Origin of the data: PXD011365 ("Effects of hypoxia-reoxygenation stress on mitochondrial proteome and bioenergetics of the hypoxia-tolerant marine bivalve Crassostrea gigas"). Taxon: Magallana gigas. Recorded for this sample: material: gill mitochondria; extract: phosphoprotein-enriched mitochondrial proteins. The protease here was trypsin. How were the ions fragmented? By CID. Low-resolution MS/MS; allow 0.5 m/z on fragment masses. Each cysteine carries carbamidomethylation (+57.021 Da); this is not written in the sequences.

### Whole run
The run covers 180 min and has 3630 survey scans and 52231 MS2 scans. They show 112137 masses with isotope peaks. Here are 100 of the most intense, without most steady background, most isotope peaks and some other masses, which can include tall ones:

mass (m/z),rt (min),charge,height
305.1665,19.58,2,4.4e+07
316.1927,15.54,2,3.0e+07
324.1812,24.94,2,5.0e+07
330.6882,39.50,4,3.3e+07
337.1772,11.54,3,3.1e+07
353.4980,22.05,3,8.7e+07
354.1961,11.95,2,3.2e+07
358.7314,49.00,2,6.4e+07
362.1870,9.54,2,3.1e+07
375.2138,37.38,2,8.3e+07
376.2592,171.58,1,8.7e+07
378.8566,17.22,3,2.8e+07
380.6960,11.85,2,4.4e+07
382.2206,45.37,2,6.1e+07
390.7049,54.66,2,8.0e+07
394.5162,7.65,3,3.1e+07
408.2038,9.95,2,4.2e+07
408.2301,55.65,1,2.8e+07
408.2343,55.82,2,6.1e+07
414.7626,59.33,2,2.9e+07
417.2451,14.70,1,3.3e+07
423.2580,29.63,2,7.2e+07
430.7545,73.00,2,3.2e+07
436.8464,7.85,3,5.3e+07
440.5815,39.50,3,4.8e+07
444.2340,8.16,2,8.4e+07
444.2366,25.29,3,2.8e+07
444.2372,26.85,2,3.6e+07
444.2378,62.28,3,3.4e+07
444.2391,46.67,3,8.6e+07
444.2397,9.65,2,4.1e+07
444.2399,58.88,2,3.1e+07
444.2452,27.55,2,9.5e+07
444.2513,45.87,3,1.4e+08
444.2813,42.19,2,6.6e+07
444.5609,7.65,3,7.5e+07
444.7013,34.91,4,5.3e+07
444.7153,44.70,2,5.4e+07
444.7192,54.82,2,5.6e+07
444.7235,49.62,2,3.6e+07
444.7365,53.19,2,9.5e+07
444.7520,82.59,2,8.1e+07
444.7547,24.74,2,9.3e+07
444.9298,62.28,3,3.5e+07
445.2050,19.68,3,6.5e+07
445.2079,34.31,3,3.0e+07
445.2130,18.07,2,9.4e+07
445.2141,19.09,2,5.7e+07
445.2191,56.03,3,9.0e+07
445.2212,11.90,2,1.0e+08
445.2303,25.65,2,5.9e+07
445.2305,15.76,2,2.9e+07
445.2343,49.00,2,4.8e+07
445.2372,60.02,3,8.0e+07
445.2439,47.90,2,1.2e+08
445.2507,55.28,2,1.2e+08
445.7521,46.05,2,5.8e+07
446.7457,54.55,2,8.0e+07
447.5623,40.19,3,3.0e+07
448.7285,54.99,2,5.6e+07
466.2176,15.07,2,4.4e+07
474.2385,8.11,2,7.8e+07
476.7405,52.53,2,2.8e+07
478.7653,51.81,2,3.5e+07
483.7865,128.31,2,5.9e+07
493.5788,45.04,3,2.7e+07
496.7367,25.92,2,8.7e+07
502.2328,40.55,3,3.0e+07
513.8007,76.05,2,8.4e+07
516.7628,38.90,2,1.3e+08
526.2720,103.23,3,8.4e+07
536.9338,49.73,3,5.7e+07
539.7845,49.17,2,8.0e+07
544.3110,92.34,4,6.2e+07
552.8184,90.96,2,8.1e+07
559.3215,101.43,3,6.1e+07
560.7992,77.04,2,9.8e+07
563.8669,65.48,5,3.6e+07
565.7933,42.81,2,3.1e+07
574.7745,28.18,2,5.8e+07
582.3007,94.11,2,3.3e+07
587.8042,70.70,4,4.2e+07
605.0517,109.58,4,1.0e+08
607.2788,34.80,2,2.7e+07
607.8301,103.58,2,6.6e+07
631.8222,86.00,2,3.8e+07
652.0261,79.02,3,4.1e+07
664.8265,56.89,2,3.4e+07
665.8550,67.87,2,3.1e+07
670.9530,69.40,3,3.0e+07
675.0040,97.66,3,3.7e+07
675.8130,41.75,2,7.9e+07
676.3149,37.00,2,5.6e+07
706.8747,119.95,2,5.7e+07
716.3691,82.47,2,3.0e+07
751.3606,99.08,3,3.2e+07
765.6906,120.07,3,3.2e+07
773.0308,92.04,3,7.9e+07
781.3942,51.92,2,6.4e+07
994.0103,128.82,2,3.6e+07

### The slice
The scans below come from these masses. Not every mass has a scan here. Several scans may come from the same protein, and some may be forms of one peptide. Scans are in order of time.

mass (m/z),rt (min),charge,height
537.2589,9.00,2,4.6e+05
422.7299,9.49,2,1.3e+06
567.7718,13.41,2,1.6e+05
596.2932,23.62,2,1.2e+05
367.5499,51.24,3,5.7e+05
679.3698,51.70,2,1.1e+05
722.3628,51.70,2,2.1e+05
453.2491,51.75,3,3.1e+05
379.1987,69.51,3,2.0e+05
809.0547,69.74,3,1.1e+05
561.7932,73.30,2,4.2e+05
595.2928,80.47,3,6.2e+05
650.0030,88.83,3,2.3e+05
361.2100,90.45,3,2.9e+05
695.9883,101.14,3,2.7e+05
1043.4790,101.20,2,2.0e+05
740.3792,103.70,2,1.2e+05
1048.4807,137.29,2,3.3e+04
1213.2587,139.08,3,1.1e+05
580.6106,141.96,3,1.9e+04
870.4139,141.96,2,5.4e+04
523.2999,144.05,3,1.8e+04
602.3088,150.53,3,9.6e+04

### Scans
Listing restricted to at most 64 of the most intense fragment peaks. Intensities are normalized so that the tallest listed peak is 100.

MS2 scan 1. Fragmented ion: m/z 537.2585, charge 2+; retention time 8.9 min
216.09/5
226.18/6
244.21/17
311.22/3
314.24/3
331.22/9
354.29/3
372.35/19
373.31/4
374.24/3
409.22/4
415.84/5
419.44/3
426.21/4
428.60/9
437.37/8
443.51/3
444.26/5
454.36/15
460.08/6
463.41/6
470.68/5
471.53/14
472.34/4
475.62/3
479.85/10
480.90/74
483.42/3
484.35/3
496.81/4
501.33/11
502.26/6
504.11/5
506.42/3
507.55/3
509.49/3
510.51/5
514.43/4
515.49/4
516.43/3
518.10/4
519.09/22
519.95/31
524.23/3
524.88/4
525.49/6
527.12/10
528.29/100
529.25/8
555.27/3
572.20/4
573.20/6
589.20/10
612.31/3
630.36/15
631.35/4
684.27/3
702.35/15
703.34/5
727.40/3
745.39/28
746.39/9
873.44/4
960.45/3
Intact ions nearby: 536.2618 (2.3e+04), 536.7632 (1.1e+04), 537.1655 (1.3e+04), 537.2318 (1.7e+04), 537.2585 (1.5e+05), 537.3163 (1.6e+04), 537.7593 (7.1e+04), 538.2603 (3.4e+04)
Candidates, best first:
1) (ac)-ASQDEEKPK 99%
Labelled peaks: 226.18: y2-18, 244.21: y2, 311.22: b3-18, 354.29: y3-18, 372.35: y3, 426.21: b4-18, 444.26: b4, 480.90: y8^2+, 483.42: y4-18, 501.33: y4, 528.29: p-18^2+, 555.27: b5-18, 573.20: b5, 612.31: y5-18, 630.36: y5, 631.35: y5 isotope, 684.27: b6-18, 702.35: b6, 703.34: b6 isotope, 727.40: y6-18, 745.39: y6, 746.39: y6 isotope, 873.44: y7, 960.45: y8

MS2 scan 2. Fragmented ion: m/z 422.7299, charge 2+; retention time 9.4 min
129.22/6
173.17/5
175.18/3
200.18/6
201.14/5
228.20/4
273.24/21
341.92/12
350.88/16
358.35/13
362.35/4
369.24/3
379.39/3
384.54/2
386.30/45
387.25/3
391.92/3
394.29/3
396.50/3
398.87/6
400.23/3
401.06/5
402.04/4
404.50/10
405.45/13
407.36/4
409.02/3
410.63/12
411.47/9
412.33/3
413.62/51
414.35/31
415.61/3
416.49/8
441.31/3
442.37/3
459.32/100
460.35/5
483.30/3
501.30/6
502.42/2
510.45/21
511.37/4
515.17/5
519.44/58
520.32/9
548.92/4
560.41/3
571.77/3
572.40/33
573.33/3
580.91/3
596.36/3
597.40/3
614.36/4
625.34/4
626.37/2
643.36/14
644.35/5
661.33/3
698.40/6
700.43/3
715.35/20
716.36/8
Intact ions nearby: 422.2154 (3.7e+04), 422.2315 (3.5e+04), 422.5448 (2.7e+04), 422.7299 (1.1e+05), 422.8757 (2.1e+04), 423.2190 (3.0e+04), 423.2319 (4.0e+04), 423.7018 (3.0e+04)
Candidates, best first:
1) SGQIPSQK 99%
Labelled peaks: 273.24: b3, 341.92: y6-18^2+, 350.88: y6^2+, 362.35: y3, 369.24: b4-17, 386.30: b4, 387.25: b4 isotope, 413.62: p-18^2+, 441.31: y4-18, 459.32: y4, 460.35: y4 isotope, 483.30: b5, 572.40: y5, 573.33: y5 isotope, 698.40: b7, 700.43: y6

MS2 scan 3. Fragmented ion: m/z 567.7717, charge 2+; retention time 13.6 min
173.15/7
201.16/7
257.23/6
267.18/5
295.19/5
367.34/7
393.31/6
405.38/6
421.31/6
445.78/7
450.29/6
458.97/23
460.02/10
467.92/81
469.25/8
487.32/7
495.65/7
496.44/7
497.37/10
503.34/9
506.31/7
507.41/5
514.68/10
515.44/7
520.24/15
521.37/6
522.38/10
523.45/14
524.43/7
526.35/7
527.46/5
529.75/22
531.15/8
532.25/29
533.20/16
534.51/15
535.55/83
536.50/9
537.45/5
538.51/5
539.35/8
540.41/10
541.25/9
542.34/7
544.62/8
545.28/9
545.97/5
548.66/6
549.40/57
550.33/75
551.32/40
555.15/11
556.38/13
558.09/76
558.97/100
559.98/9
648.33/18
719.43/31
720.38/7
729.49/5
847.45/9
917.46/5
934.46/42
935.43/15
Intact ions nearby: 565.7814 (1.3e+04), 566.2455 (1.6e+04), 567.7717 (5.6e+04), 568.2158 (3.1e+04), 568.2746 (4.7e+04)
Candidates, best first:
1) SISQAQDTER 99%
Labelled peaks: 173.15: a2, 201.16: b2, 405.38: y3, 458.97: y8-18^2+, 467.92: y8^2+, 469.25: b5-18, 487.32: b5, 503.34: y4-17, 520.24: y4, 521.37: y4 isotope, 558.97: p-18^2+, 648.33: y5, 719.43: y6, 720.38: y6 isotope, 847.45: y7, 917.46: y8-17, 934.46: y8, 935.43: y8 isotope

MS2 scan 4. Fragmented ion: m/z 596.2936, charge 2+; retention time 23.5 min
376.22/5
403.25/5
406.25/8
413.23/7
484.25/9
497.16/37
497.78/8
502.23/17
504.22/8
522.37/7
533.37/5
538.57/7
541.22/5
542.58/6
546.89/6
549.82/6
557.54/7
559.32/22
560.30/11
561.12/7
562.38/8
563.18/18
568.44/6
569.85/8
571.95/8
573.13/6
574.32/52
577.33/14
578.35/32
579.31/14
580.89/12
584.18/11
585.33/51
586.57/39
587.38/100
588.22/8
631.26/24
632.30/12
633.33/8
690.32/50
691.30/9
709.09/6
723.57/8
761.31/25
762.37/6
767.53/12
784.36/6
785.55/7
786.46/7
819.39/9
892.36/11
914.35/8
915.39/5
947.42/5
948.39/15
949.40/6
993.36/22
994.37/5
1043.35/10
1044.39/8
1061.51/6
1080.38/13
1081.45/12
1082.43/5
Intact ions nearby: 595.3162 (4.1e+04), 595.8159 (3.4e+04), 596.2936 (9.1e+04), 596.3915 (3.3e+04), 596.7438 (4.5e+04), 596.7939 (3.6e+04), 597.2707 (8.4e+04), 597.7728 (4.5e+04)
Candidates, best first:
1) VVTMAGEQNSR 99%
Labelled peaks: 376.22: y3, 403.25: a4, 413.23: b4-18, 484.25: b5-18, 497.16: y9^2+, 502.23: b5, 504.22: y4, 541.22: b6-18, 546.89: y10^2+, 559.32: b6, 587.38: p-18^2+, 690.32: y6, 691.30: y6 isotope, 761.31: y7, 762.37: y7 isotope, 892.36: y8, 993.36: y9, 994.37: y9 isotope

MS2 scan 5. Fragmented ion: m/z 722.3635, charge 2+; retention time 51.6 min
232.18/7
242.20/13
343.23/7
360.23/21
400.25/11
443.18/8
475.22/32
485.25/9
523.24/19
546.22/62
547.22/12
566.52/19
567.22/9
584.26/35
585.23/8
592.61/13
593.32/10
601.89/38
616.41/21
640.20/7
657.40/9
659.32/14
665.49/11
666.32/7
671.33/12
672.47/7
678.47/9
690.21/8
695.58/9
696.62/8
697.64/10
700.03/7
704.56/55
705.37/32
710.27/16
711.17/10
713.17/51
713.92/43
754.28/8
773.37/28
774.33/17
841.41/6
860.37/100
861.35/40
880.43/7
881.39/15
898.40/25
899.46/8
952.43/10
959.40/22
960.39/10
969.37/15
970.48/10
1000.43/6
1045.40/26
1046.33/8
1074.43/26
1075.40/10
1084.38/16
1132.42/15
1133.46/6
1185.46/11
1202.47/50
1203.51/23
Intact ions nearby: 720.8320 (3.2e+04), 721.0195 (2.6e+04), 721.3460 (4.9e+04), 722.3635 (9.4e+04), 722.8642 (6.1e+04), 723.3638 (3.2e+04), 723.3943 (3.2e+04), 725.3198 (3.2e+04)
Candidates, best first:
1) LQQDVSNIADQGR 99%
Labelled peaks: 232.18: y2, 242.20: b2, 343.23: y3-17, 360.23: y3, 475.22: y4, 485.25: b4, 546.22: y5, 547.22: y5 isotope, 567.22: b5-17, 584.26: b5, 585.23: b5 isotope, 601.89: y11^2+, 659.32: y6, 671.33: b6, 672.47: b6 isotope, 713.17: p-18^2+, 773.37: y7, 774.33: y7 isotope, 860.37: y8, 861.35: y8 isotope, 880.43: b8-18, 881.39: b8-17, 898.40: b8, 899.46: b8 isotope, 952.43: b9-17, 959.40: y9, 960.39: y9 isotope, 969.37: b9, 970.48: b9 isotope, 1074.43: y10, 1075.40: y10 isotope, 1084.38: b10, 1185.46: y11-17, 1202.47: y11, 1203.51: y11 isotope

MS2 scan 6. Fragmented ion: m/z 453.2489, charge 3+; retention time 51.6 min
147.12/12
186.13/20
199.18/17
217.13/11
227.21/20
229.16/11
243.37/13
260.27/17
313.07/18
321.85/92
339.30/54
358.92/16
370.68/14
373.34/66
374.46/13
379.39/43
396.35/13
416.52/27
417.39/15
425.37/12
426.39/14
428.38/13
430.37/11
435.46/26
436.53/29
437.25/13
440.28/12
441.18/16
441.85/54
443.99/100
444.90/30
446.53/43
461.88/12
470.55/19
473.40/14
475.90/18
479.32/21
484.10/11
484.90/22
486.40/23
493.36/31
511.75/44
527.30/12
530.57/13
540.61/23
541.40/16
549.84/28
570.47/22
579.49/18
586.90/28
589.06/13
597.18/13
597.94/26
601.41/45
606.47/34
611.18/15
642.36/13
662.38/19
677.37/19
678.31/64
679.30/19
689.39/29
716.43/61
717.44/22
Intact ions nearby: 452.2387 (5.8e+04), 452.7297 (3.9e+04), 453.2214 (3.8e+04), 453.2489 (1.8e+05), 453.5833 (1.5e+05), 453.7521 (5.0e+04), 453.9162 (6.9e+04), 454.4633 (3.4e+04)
Candidates, best first:
1) GKLNNDDDILIK 99%
Labelled peaks: 147.12: y1, 186.13: b2, 260.27: y2, 321.85: b6^2+, 358.92: y6^2+, 373.34: y3, 374.46: y3 isotope, 379.39: b7^2+, 416.52: y7^2+, 473.40: y8^2+, 486.40: y4, 493.36: b9^2+, 527.30: b5, 530.57: y9^2+, 549.84: b10^2+, 586.90: y10^2+, 601.41: y5, 606.47: b11^2+, 642.36: b6, 716.43: y6, 717.44: y6 isotope

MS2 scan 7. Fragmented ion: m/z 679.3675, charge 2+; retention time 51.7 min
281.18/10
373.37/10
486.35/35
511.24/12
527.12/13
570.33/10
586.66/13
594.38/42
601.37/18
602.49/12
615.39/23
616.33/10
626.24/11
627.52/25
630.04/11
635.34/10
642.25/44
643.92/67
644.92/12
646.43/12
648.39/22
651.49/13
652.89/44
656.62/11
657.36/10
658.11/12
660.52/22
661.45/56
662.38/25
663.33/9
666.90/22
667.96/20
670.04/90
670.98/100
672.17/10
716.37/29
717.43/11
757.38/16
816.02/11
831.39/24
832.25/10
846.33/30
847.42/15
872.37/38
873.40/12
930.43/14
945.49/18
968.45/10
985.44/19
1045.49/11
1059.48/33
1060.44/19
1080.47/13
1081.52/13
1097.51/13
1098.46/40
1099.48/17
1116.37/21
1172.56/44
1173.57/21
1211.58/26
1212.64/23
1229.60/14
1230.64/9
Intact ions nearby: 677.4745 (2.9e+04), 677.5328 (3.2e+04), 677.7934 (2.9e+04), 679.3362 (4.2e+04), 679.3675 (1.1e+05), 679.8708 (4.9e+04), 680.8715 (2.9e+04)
The same neutral mass as scan 6, at another charge and at about the same time. The peaks in common include that scan's b5, b6, y3, y4, y5 and y6.
Candidates, best first:
1) GKLNNDDDILIK 99%
Labelled peaks: 281.18: b3-18, 373.37: y3, 486.35: y4, 527.12: b5, 601.37: y5, 642.25: b6, 670.04: p-18^2+, 716.37: y6, 717.43: y6 isotope, 757.38: b7, 831.39: y7, 832.25: y7 isotope, 872.37: b8, 873.40: b8 isotope, 945.49: y8, 968.45: b9-17, 985.44: b9, 1059.48: y9, 1060.44: y9 isotope, 1080.47: b10-18, 1081.52: b10-17, 1098.46: b10, 1099.48: b10 isotope, 1172.56: y10, 1173.57: y10 isotope, 1211.58: b11, 1212.64: b11 isotope

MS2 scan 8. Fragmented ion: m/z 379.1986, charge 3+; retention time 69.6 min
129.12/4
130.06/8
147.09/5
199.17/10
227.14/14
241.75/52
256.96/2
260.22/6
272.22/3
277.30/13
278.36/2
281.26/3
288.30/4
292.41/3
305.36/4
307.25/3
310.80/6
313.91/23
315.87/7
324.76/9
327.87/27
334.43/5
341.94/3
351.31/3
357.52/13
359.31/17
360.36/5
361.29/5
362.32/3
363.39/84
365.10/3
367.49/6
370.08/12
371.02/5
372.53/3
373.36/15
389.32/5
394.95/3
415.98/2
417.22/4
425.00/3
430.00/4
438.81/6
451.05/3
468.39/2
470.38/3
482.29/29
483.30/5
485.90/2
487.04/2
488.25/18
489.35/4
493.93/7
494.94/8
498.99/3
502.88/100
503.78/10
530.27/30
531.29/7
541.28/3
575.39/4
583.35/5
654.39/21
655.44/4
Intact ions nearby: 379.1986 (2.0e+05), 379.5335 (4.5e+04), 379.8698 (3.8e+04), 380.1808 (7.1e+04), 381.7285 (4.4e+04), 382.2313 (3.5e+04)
Candidates, best first:
1) MKDWSEVIK 99%
Labelled peaks: 147.09: y1, 324.76: b5^2+, 359.31: y3, 360.36: y3 isotope, 373.36: p-18^3+, 488.25: y4, 489.35: y4 isotope, 502.88: y8^2+, 575.39: y5

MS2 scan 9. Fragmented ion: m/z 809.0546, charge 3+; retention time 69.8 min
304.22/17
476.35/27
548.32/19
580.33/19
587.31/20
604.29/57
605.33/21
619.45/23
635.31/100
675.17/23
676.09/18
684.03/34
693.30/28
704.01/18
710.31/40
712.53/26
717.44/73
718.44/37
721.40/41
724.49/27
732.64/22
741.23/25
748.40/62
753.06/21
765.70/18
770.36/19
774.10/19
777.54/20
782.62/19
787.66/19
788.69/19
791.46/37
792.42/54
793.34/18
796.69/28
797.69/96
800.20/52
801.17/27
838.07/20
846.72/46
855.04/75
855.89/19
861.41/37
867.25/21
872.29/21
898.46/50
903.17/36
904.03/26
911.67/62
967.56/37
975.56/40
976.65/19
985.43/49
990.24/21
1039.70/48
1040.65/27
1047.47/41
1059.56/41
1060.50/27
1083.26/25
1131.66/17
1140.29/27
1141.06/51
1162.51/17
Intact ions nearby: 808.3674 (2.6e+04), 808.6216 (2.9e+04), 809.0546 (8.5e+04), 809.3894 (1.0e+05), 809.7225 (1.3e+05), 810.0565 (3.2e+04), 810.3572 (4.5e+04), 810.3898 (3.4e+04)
Candidates, best first:
1) SHQNILNNMNAEGGEVIQQSNK 99%
Labelled peaks: 476.35: y4, 580.33: b5, 587.31: y5-17, 604.29: y5, 605.33: y5 isotope, 619.45: b11^2+, 684.03: b12^2+, 693.30: b6, 712.53: b13^2+, 717.44: y6, 718.44: y6 isotope, 741.23: b14^2+, 753.06: y14^2+, 855.04: b16^2+, 867.25: y16^2+, 911.67: b17^2+, 975.56: b18^2+, 1039.70: b19^2+, 1059.56: y10, 1060.50: y10 isotope, 1083.26: b20^2+, 1140.29: b21^2+

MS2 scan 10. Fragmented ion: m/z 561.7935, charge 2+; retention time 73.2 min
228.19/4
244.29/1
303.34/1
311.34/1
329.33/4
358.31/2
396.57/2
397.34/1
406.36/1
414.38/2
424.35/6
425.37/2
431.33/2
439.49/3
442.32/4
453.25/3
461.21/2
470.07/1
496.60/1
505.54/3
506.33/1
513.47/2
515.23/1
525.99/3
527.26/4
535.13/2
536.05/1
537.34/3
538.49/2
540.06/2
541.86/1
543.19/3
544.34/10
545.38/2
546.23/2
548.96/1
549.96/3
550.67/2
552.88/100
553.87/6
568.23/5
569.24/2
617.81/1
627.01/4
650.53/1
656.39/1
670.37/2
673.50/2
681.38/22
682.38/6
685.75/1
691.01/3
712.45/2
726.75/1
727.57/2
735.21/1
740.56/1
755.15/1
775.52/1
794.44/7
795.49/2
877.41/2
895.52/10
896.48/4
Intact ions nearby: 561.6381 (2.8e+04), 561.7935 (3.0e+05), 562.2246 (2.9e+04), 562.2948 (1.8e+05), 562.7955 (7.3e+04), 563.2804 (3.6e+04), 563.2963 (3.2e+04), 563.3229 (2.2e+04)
Candidates, best first:
1) LNTIIDYDR 99%
Labelled peaks: 228.19: b2, 329.33: b3, 424.35: b4-18, 442.32: b4, 453.25: y3, 537.34: b5-18, 552.88: p-18^2+, 568.23: y4, 569.24: y4 isotope, 670.37: b6, 681.38: y5, 682.38: y5 isotope, 794.44: y6, 795.49: y6 isotope, 895.52: y7, 896.48: y7 isotope

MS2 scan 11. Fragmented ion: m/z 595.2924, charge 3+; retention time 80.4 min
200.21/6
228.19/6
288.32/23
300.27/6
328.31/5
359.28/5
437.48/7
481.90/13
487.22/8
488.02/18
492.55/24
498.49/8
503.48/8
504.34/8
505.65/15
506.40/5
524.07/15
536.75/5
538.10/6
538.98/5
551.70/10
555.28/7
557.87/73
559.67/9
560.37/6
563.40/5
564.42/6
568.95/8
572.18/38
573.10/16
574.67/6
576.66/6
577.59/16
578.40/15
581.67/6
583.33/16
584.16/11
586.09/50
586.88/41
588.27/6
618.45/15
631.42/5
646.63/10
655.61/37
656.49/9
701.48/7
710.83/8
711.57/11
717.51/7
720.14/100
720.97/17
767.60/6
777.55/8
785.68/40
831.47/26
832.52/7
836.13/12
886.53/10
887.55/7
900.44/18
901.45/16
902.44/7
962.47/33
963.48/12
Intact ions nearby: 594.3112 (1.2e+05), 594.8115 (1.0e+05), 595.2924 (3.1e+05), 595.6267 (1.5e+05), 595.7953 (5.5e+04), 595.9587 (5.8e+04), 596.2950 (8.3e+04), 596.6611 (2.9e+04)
Candidates, best first:
1) (ac)-ATMEEGLHLEKDVNR 99%
Labelled peaks: 505.65: y8^2+, 524.07: y13^3+, 557.87: y14^3+, 577.59: b10^2+, 586.09: b5-18, 631.42: y5, 655.61: y11^2+, 720.14: y12^2+, 785.68: y13^2+, 836.13: y14^2+

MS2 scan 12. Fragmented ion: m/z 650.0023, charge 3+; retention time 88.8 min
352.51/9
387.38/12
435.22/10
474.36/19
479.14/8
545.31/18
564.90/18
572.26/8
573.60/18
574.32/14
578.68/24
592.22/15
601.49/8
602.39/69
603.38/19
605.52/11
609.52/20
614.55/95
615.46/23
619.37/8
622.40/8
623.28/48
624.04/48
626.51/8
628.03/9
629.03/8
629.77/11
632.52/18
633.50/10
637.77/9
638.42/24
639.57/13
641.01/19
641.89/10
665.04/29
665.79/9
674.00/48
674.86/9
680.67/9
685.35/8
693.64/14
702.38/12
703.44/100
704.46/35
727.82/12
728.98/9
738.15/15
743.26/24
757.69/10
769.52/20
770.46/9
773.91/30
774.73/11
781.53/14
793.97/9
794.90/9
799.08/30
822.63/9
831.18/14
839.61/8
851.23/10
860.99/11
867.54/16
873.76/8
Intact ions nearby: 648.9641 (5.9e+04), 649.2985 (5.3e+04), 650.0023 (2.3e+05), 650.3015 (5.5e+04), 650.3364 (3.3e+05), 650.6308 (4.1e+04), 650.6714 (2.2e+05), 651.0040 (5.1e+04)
Candidates, best first:
1) SPVFNHFSETVTGASVIR 99%
Labelled peaks: 387.38: y3, 474.36: y4, 545.31: b5 or y5, 602.39: y6, 603.38: y6 isotope, 614.55: b11-18^2+, 623.28: b11^2+, 674.00: b12^2+, 702.38: b13^2+ or y13^2+, 703.44: y7, 704.46: y7 isotope, 738.15: b14^2+, 781.53: b15^2+, 831.18: b16^2+

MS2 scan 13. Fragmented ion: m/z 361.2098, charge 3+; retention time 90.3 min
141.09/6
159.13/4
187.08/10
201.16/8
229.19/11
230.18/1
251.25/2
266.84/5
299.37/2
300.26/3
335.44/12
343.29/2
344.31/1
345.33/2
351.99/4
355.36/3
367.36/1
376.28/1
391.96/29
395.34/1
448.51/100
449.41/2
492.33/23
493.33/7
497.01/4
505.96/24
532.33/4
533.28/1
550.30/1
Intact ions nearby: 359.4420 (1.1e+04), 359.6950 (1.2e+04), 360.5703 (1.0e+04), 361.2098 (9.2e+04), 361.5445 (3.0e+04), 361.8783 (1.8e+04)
Candidates, best first:
1) ADLPTRRPR 65%
Labelled peaks: 159.13: a2, 187.08: b2, 229.19: y5^3+, 300.26: b3, 343.29: y5^2+, 355.36: p-18^3+, 391.96: y6^2+, 448.51: y7^2+, 505.96: y8^2+

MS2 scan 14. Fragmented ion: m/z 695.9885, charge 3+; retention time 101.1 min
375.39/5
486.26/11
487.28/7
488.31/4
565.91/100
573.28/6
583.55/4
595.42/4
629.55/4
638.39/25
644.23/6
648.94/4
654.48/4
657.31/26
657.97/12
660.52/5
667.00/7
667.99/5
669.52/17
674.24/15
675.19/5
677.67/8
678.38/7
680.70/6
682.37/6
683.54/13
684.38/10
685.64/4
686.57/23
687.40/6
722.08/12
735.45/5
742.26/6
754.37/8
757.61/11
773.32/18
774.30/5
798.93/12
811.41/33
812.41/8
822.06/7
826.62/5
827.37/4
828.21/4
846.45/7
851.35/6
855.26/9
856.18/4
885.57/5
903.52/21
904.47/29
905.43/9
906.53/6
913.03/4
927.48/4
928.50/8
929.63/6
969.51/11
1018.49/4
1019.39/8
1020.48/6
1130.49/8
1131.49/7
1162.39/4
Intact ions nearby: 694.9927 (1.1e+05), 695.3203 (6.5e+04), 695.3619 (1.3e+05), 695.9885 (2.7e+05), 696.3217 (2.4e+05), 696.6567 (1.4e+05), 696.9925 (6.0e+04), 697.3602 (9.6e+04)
Candidates, best first:
1) GEEQEAEFQNLGGPYYVR 99%
Labelled peaks: 573.28: b5, 638.39: b11^2+, 644.23: b6, 657.31: y11^2+, 686.57: b13-18^2+, 722.08: y12^2+, 754.37: y6, 757.61: y13^2+, 773.32: b7, 774.30: b7 isotope, 811.41: y7, 812.41: y7 isotope, 822.06: y14^2+, 1162.39: b10

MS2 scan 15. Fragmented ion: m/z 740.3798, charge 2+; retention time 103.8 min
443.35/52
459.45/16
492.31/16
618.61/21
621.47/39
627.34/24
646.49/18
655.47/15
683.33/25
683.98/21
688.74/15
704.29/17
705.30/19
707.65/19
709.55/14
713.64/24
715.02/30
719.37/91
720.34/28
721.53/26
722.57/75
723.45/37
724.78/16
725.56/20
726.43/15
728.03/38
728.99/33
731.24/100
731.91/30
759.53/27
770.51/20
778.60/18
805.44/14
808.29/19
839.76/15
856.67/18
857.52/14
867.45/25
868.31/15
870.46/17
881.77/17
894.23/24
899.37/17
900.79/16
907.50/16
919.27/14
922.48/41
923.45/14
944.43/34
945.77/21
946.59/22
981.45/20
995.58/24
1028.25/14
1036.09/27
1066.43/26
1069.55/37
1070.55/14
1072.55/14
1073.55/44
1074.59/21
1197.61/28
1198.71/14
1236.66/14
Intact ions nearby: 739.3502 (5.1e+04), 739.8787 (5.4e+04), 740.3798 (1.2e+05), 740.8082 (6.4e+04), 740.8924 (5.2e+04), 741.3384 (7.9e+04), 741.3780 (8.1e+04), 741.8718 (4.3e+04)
Candidates, best first:
1) NPAQFYLQEIEK 98%
Labelled peaks: 683.33: y11^2+, 704.29: b6-17, 731.24: p-18^2+, 759.53: y6, 922.48: y7, 923.45: y7 isotope, 944.43: b8-18, 1069.55: y8, 1070.55: y8 isotope, 1073.55: b9-18, 1074.59: b9-18 isotope, 1197.61: y9, 1198.71: y9 isotope

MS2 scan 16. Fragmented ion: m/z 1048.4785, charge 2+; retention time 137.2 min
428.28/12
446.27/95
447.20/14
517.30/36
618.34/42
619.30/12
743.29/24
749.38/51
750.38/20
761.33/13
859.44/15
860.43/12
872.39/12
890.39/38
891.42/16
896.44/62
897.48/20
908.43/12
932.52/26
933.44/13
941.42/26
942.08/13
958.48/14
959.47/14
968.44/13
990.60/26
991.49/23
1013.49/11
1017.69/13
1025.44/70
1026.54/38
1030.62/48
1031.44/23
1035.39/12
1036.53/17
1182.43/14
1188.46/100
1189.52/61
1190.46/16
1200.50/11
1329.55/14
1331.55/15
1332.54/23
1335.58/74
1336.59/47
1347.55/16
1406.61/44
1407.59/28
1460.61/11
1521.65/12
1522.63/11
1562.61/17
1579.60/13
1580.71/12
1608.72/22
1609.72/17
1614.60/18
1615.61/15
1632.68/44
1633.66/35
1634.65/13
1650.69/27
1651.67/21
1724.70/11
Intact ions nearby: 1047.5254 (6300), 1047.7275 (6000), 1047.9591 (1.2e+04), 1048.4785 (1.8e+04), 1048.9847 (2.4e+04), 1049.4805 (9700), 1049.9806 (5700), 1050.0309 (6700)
Candidates, best first:
1) TLGTDSDAFYEFMTAPTTK 99%
Labelled peaks: 428.28: y4-18, 446.27: y4, 447.20: y4 isotope, 517.30: y5, 618.34: y6, 619.30: y6 isotope, 743.29: b8-18, 749.38: y7, 750.38: y7 isotope, 761.33: b8, 890.39: b9-18, 891.42: b9-18 isotope, 896.44: y8, 897.48: y8 isotope, 908.43: b9, 932.52: y17-18^2+, 941.42: y17^2+, 1025.44: y9, 1026.54: y9 isotope, 1182.43: b11-18, 1188.46: y10, 1189.52: y10 isotope, 1200.50: b11, 1329.55: b12-18, 1335.58: y11, 1336.59: y11 isotope, 1347.55: b12, 1406.61: y12, 1407.59: y12 isotope, 1460.61: b13-18, 1521.65: y13, 1522.63: y13 isotope, 1579.60: b14, 1580.71: b14 isotope, 1608.72: y14, 1609.72: y14 isotope, 1632.68: b15-18, 1633.66: b15-18 isotope, 1650.69: b15, 1651.67: b15 isotope

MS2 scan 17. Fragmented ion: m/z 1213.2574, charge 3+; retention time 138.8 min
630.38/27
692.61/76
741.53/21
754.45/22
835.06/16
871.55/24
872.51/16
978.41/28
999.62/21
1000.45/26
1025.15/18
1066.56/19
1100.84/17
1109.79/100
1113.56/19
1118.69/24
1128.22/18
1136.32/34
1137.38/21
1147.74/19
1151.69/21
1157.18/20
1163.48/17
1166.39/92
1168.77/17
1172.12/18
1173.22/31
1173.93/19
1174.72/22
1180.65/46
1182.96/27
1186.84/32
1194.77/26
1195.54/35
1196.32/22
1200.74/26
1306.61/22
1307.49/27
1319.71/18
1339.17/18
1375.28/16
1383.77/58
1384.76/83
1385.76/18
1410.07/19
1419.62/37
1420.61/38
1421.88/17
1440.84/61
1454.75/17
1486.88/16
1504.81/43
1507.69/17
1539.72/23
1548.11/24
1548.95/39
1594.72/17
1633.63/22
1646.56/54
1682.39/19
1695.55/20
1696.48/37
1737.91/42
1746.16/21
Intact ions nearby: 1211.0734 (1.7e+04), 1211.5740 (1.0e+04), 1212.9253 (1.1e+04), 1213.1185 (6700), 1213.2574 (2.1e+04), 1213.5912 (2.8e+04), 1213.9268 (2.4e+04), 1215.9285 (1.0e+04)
Candidates, best first:
1) LFELDSDSAGGDVLSSSQMQDAPSSLQ(deam)LQSPVVTK 40%
2) LFELDSDSAGGDVLSSSQMQDAPSSLQLQ(deam)SPVVTK 20%
3) LFELDSDSAGGDVLSSSQ(deam)MQDAPSSLQLQSPVVTK 10%
4) LFELDSDSAGGDVLSSSQMQ(deam)DAPSSLQLQSPVVTK 10%
Labelled peaks for the first candidate: 630.38: y6, 871.55: y8, 872.51: y8 isotope, 978.41: b9, 1000.45: y9, 1066.56: y20^2+, 1109.79: y21^2+, 1113.56: y10, 1118.69: b22-18^2+, 1166.39: y22^2+, 1200.74: y11, 1306.61: b13, 1319.71: b26^2+, 1375.28: b27-18^2+, 1384.76: y13, 1385.76: y13 isotope, 1410.07: y28^2+, 1419.62: b14, 1420.61: b14 isotope, 1440.84: b28^2+, 1504.81: b29^2+, 1548.11: b30^2+, 1646.56: b32^2+

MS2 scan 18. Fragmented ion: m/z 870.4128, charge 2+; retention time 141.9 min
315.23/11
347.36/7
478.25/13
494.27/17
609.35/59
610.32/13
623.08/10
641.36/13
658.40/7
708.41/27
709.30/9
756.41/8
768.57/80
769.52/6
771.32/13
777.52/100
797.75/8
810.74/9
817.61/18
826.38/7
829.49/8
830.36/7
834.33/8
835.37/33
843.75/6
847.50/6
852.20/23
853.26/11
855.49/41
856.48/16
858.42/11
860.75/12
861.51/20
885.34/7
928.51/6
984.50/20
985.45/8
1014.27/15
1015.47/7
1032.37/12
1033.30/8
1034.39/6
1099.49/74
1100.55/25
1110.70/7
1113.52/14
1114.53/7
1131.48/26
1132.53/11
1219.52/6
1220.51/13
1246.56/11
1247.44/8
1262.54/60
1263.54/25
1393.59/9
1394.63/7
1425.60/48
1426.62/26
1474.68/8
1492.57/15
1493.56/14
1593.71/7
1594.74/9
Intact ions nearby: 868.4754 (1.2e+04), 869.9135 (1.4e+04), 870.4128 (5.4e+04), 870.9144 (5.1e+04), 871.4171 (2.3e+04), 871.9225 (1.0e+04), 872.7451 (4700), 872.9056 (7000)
Candidates, best first:
1) SVQYYDEFVDFVTK 99%
Labelled peaks: 315.23: b3, 347.36: y3, 478.25: b4, 494.27: y4, 609.35: y5, 610.32: y5 isotope, 641.36: b5, 708.41: y6, 709.30: y6 isotope, 756.41: b6, 768.57: y12-18^2+, 777.52: y12^2+, 855.49: y7, 856.48: y7 isotope, 861.51: p-18^2+, 885.34: b7, 984.50: y8, 985.45: y8 isotope, 1032.37: b8, 1033.30: b8 isotope, 1099.49: y9, 1100.55: y9 isotope, 1113.52: b9-18, 1131.48: b9, 1132.53: b9 isotope, 1246.56: b10, 1247.44: b10 isotope, 1262.54: y10, 1263.54: y10 isotope, 1393.59: b11, 1394.63: b11 isotope, 1425.60: y11, 1426.62: y11 isotope, 1474.68: b12-18, 1492.57: b12, 1493.56: b12 isotope, 1593.71: b13, 1594.74: b13 isotope

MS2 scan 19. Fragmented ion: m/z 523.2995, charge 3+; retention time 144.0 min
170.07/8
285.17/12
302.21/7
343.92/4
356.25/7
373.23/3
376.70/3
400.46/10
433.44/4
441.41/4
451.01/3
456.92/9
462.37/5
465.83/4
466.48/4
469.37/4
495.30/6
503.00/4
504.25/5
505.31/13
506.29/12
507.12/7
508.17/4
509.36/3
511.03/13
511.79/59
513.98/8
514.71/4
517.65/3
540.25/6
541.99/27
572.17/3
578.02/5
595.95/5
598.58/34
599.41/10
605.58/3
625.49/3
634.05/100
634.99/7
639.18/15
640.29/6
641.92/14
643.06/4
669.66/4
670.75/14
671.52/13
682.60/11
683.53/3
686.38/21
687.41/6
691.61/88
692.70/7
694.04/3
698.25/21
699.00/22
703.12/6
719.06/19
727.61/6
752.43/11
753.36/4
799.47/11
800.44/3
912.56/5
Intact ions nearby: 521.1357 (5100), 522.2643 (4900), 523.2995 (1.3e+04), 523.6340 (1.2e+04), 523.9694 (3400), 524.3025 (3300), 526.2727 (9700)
Candidates, best first:
1) WDALAVLLSHTITK 99%
Labelled peaks: 302.21: b2, 373.23: b3, 400.46: y7^2+, 456.92: y8^2+, 462.37: y4, 541.99: y10^2+, 598.58: y11^2+, 634.05: y12^2+, 682.60: y13-18^2+, 686.38: y6, 687.41: y6 isotope, 691.61: y13^2+, 799.47: y7, 800.44: y7 isotope, 912.56: y8

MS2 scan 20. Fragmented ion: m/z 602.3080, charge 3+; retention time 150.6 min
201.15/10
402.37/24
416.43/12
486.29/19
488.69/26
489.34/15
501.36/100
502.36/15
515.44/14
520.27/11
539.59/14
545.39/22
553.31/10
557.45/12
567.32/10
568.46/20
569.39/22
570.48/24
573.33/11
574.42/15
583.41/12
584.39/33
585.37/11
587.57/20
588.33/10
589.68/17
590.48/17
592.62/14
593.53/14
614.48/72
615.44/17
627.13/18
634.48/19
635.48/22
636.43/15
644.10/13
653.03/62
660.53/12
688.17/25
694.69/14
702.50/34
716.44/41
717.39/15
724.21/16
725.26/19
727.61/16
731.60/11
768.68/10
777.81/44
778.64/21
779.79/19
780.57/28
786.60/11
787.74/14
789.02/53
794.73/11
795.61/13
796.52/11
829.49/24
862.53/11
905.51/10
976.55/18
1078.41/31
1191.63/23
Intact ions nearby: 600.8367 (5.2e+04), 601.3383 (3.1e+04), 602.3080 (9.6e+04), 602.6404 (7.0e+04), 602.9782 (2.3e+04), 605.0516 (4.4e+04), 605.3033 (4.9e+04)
Candidates, best first:
1) DIEQSDFDQLLVNLR 99%
Labelled peaks: 201.15: a2, 402.37: y3, 486.29: b4, 501.36: y4, 502.36: y4 isotope, 573.33: b5, 614.48: y5, 615.44: y5 isotope, 644.10: b11-18^2+, 653.03: b11^2+, 660.53: y11^2+, 688.17: b6, 702.50: b12^2+, 727.61: y6, 789.02: y13^2+, 1078.41: b9, 1191.63: b10

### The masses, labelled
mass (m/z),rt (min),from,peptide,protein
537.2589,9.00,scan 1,(ac)-ASQDEEKPK,Putative adenylate kinase 7 (K1QJQ6)
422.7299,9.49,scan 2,SGQIPSQK,Protein lin-7 homolog (K1PTW4)
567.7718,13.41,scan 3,SISQAQDTER,Dystrophin (A0A8W8JFQ6)
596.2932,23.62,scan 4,VVTMAGEQNSR,Dystrophin (A0A8W8JFQ6)
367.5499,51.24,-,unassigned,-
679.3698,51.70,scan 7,GKLNNDDDILIK,Protein TFG (K1PJM5)
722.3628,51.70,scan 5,LQQDVSNIADQGR,Dystrophin (A0A8W8JFQ6)
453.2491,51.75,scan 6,GKLNNDDDILIK,Protein TFG (K1PJM5)
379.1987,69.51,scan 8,MKDWSEVIK,CDK5 regulatory subunit-associated protein 3 (K1PYW7)
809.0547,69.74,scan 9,SHQNILNNMNAEGGEVIQQSNK,Dystrophin (A0A8W8JFQ6)
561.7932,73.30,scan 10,LNTIIDYDR,ABC-type glutathione-S-conjugate transporter (A0A8W8KKZ6)
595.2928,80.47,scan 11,(ac)-ATMEEGLHLEKDVNR,Protein lin-7 homolog (K1PTW4)
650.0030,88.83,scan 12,SPVFNHFSETVTGASVIR,ABC-type glutathione-S-conjugate transporter (A0A8W8KKZ6)
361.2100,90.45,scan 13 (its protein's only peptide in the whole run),ADLPTRRPR (uncertain),"Uncharacterized protein (K1QYS5), if the peptide is right (rests on one peptide)"
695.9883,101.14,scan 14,GEEQEAEFQNLGGPYYVR,Protein SPEC3 (K1PXD1)
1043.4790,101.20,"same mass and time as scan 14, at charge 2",GEEQEAEFQNLGGPYYVR,Protein SPEC3 (K1PXD1)
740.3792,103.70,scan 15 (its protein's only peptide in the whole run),NPAQFYLQEIEK,Mitochondrial-processing peptidase subunit alpha (K1PQM1) (rests on one peptide)
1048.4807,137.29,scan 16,TLGTDSDAFYEFMTAPTTK,Pyridine nucleotide-disulfide oxidoreductase domain-containing protein 2 (A0A8W8IF88)
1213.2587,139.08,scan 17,LFELDSDSAGGDVLSSSQMQDAPSSLQ(deam)LQSPVVTK (site uncertain),CDK5 regulatory subunit-associated protein 3 (K1PYW7)
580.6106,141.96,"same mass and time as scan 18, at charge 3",SVQYYDEFVDFVTK,CDK5 regulatory subunit-associated protein 3 (K1PYW7)
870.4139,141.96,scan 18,SVQYYDEFVDFVTK,CDK5 regulatory subunit-associated protein 3 (K1PYW7)
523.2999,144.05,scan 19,WDALAVLLSHTITK,Dystrophin (A0A8W8JFQ6)
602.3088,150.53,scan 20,DIEQSDFDQLLVNLR,Putative adenylate kinase 7 (K1QJQ6)

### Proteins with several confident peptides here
- Scans 1 and 20: 2 peptides of Putative adenylate kinase 7 (CGI_10017168, K1QJQ6, Magallana gigas). These scans cover residues 2-10 and 303-317 of its 704 residues.
- Scans 2 and 11: 2 peptides of Protein lin-7 homolog (CGI_10020984, K1PTW4, Magallana gigas). These scans cover residues 2-16 and 27-34 of its 198 residues.
- Scans 3, 4, 5, 9 and 19: 5 peptides of Dystrophin (A0A8W8JFQ6, Magallana gigas). These scans cover residues 755-768, 1085-1095, 1313-1322, 1823-1835 and 2242-2263 of its 3769 residues.
- Scans 8, 17 and 18: 3 peptides of CDK5 regulatory subunit-associated protein 3 (CGI_10023802, K1PYW7, Magallana gigas). These scans cover residues 95-103, 204-217 and 378-412 of its 684 residues.
- Scans 10 and 12: 2 peptides of ABC-type glutathione-S-conjugate transporter (A0A8W8KKZ6, Magallana gigas). These scans cover residues 1180-1197 and 1517-1525 of its 1652 residues.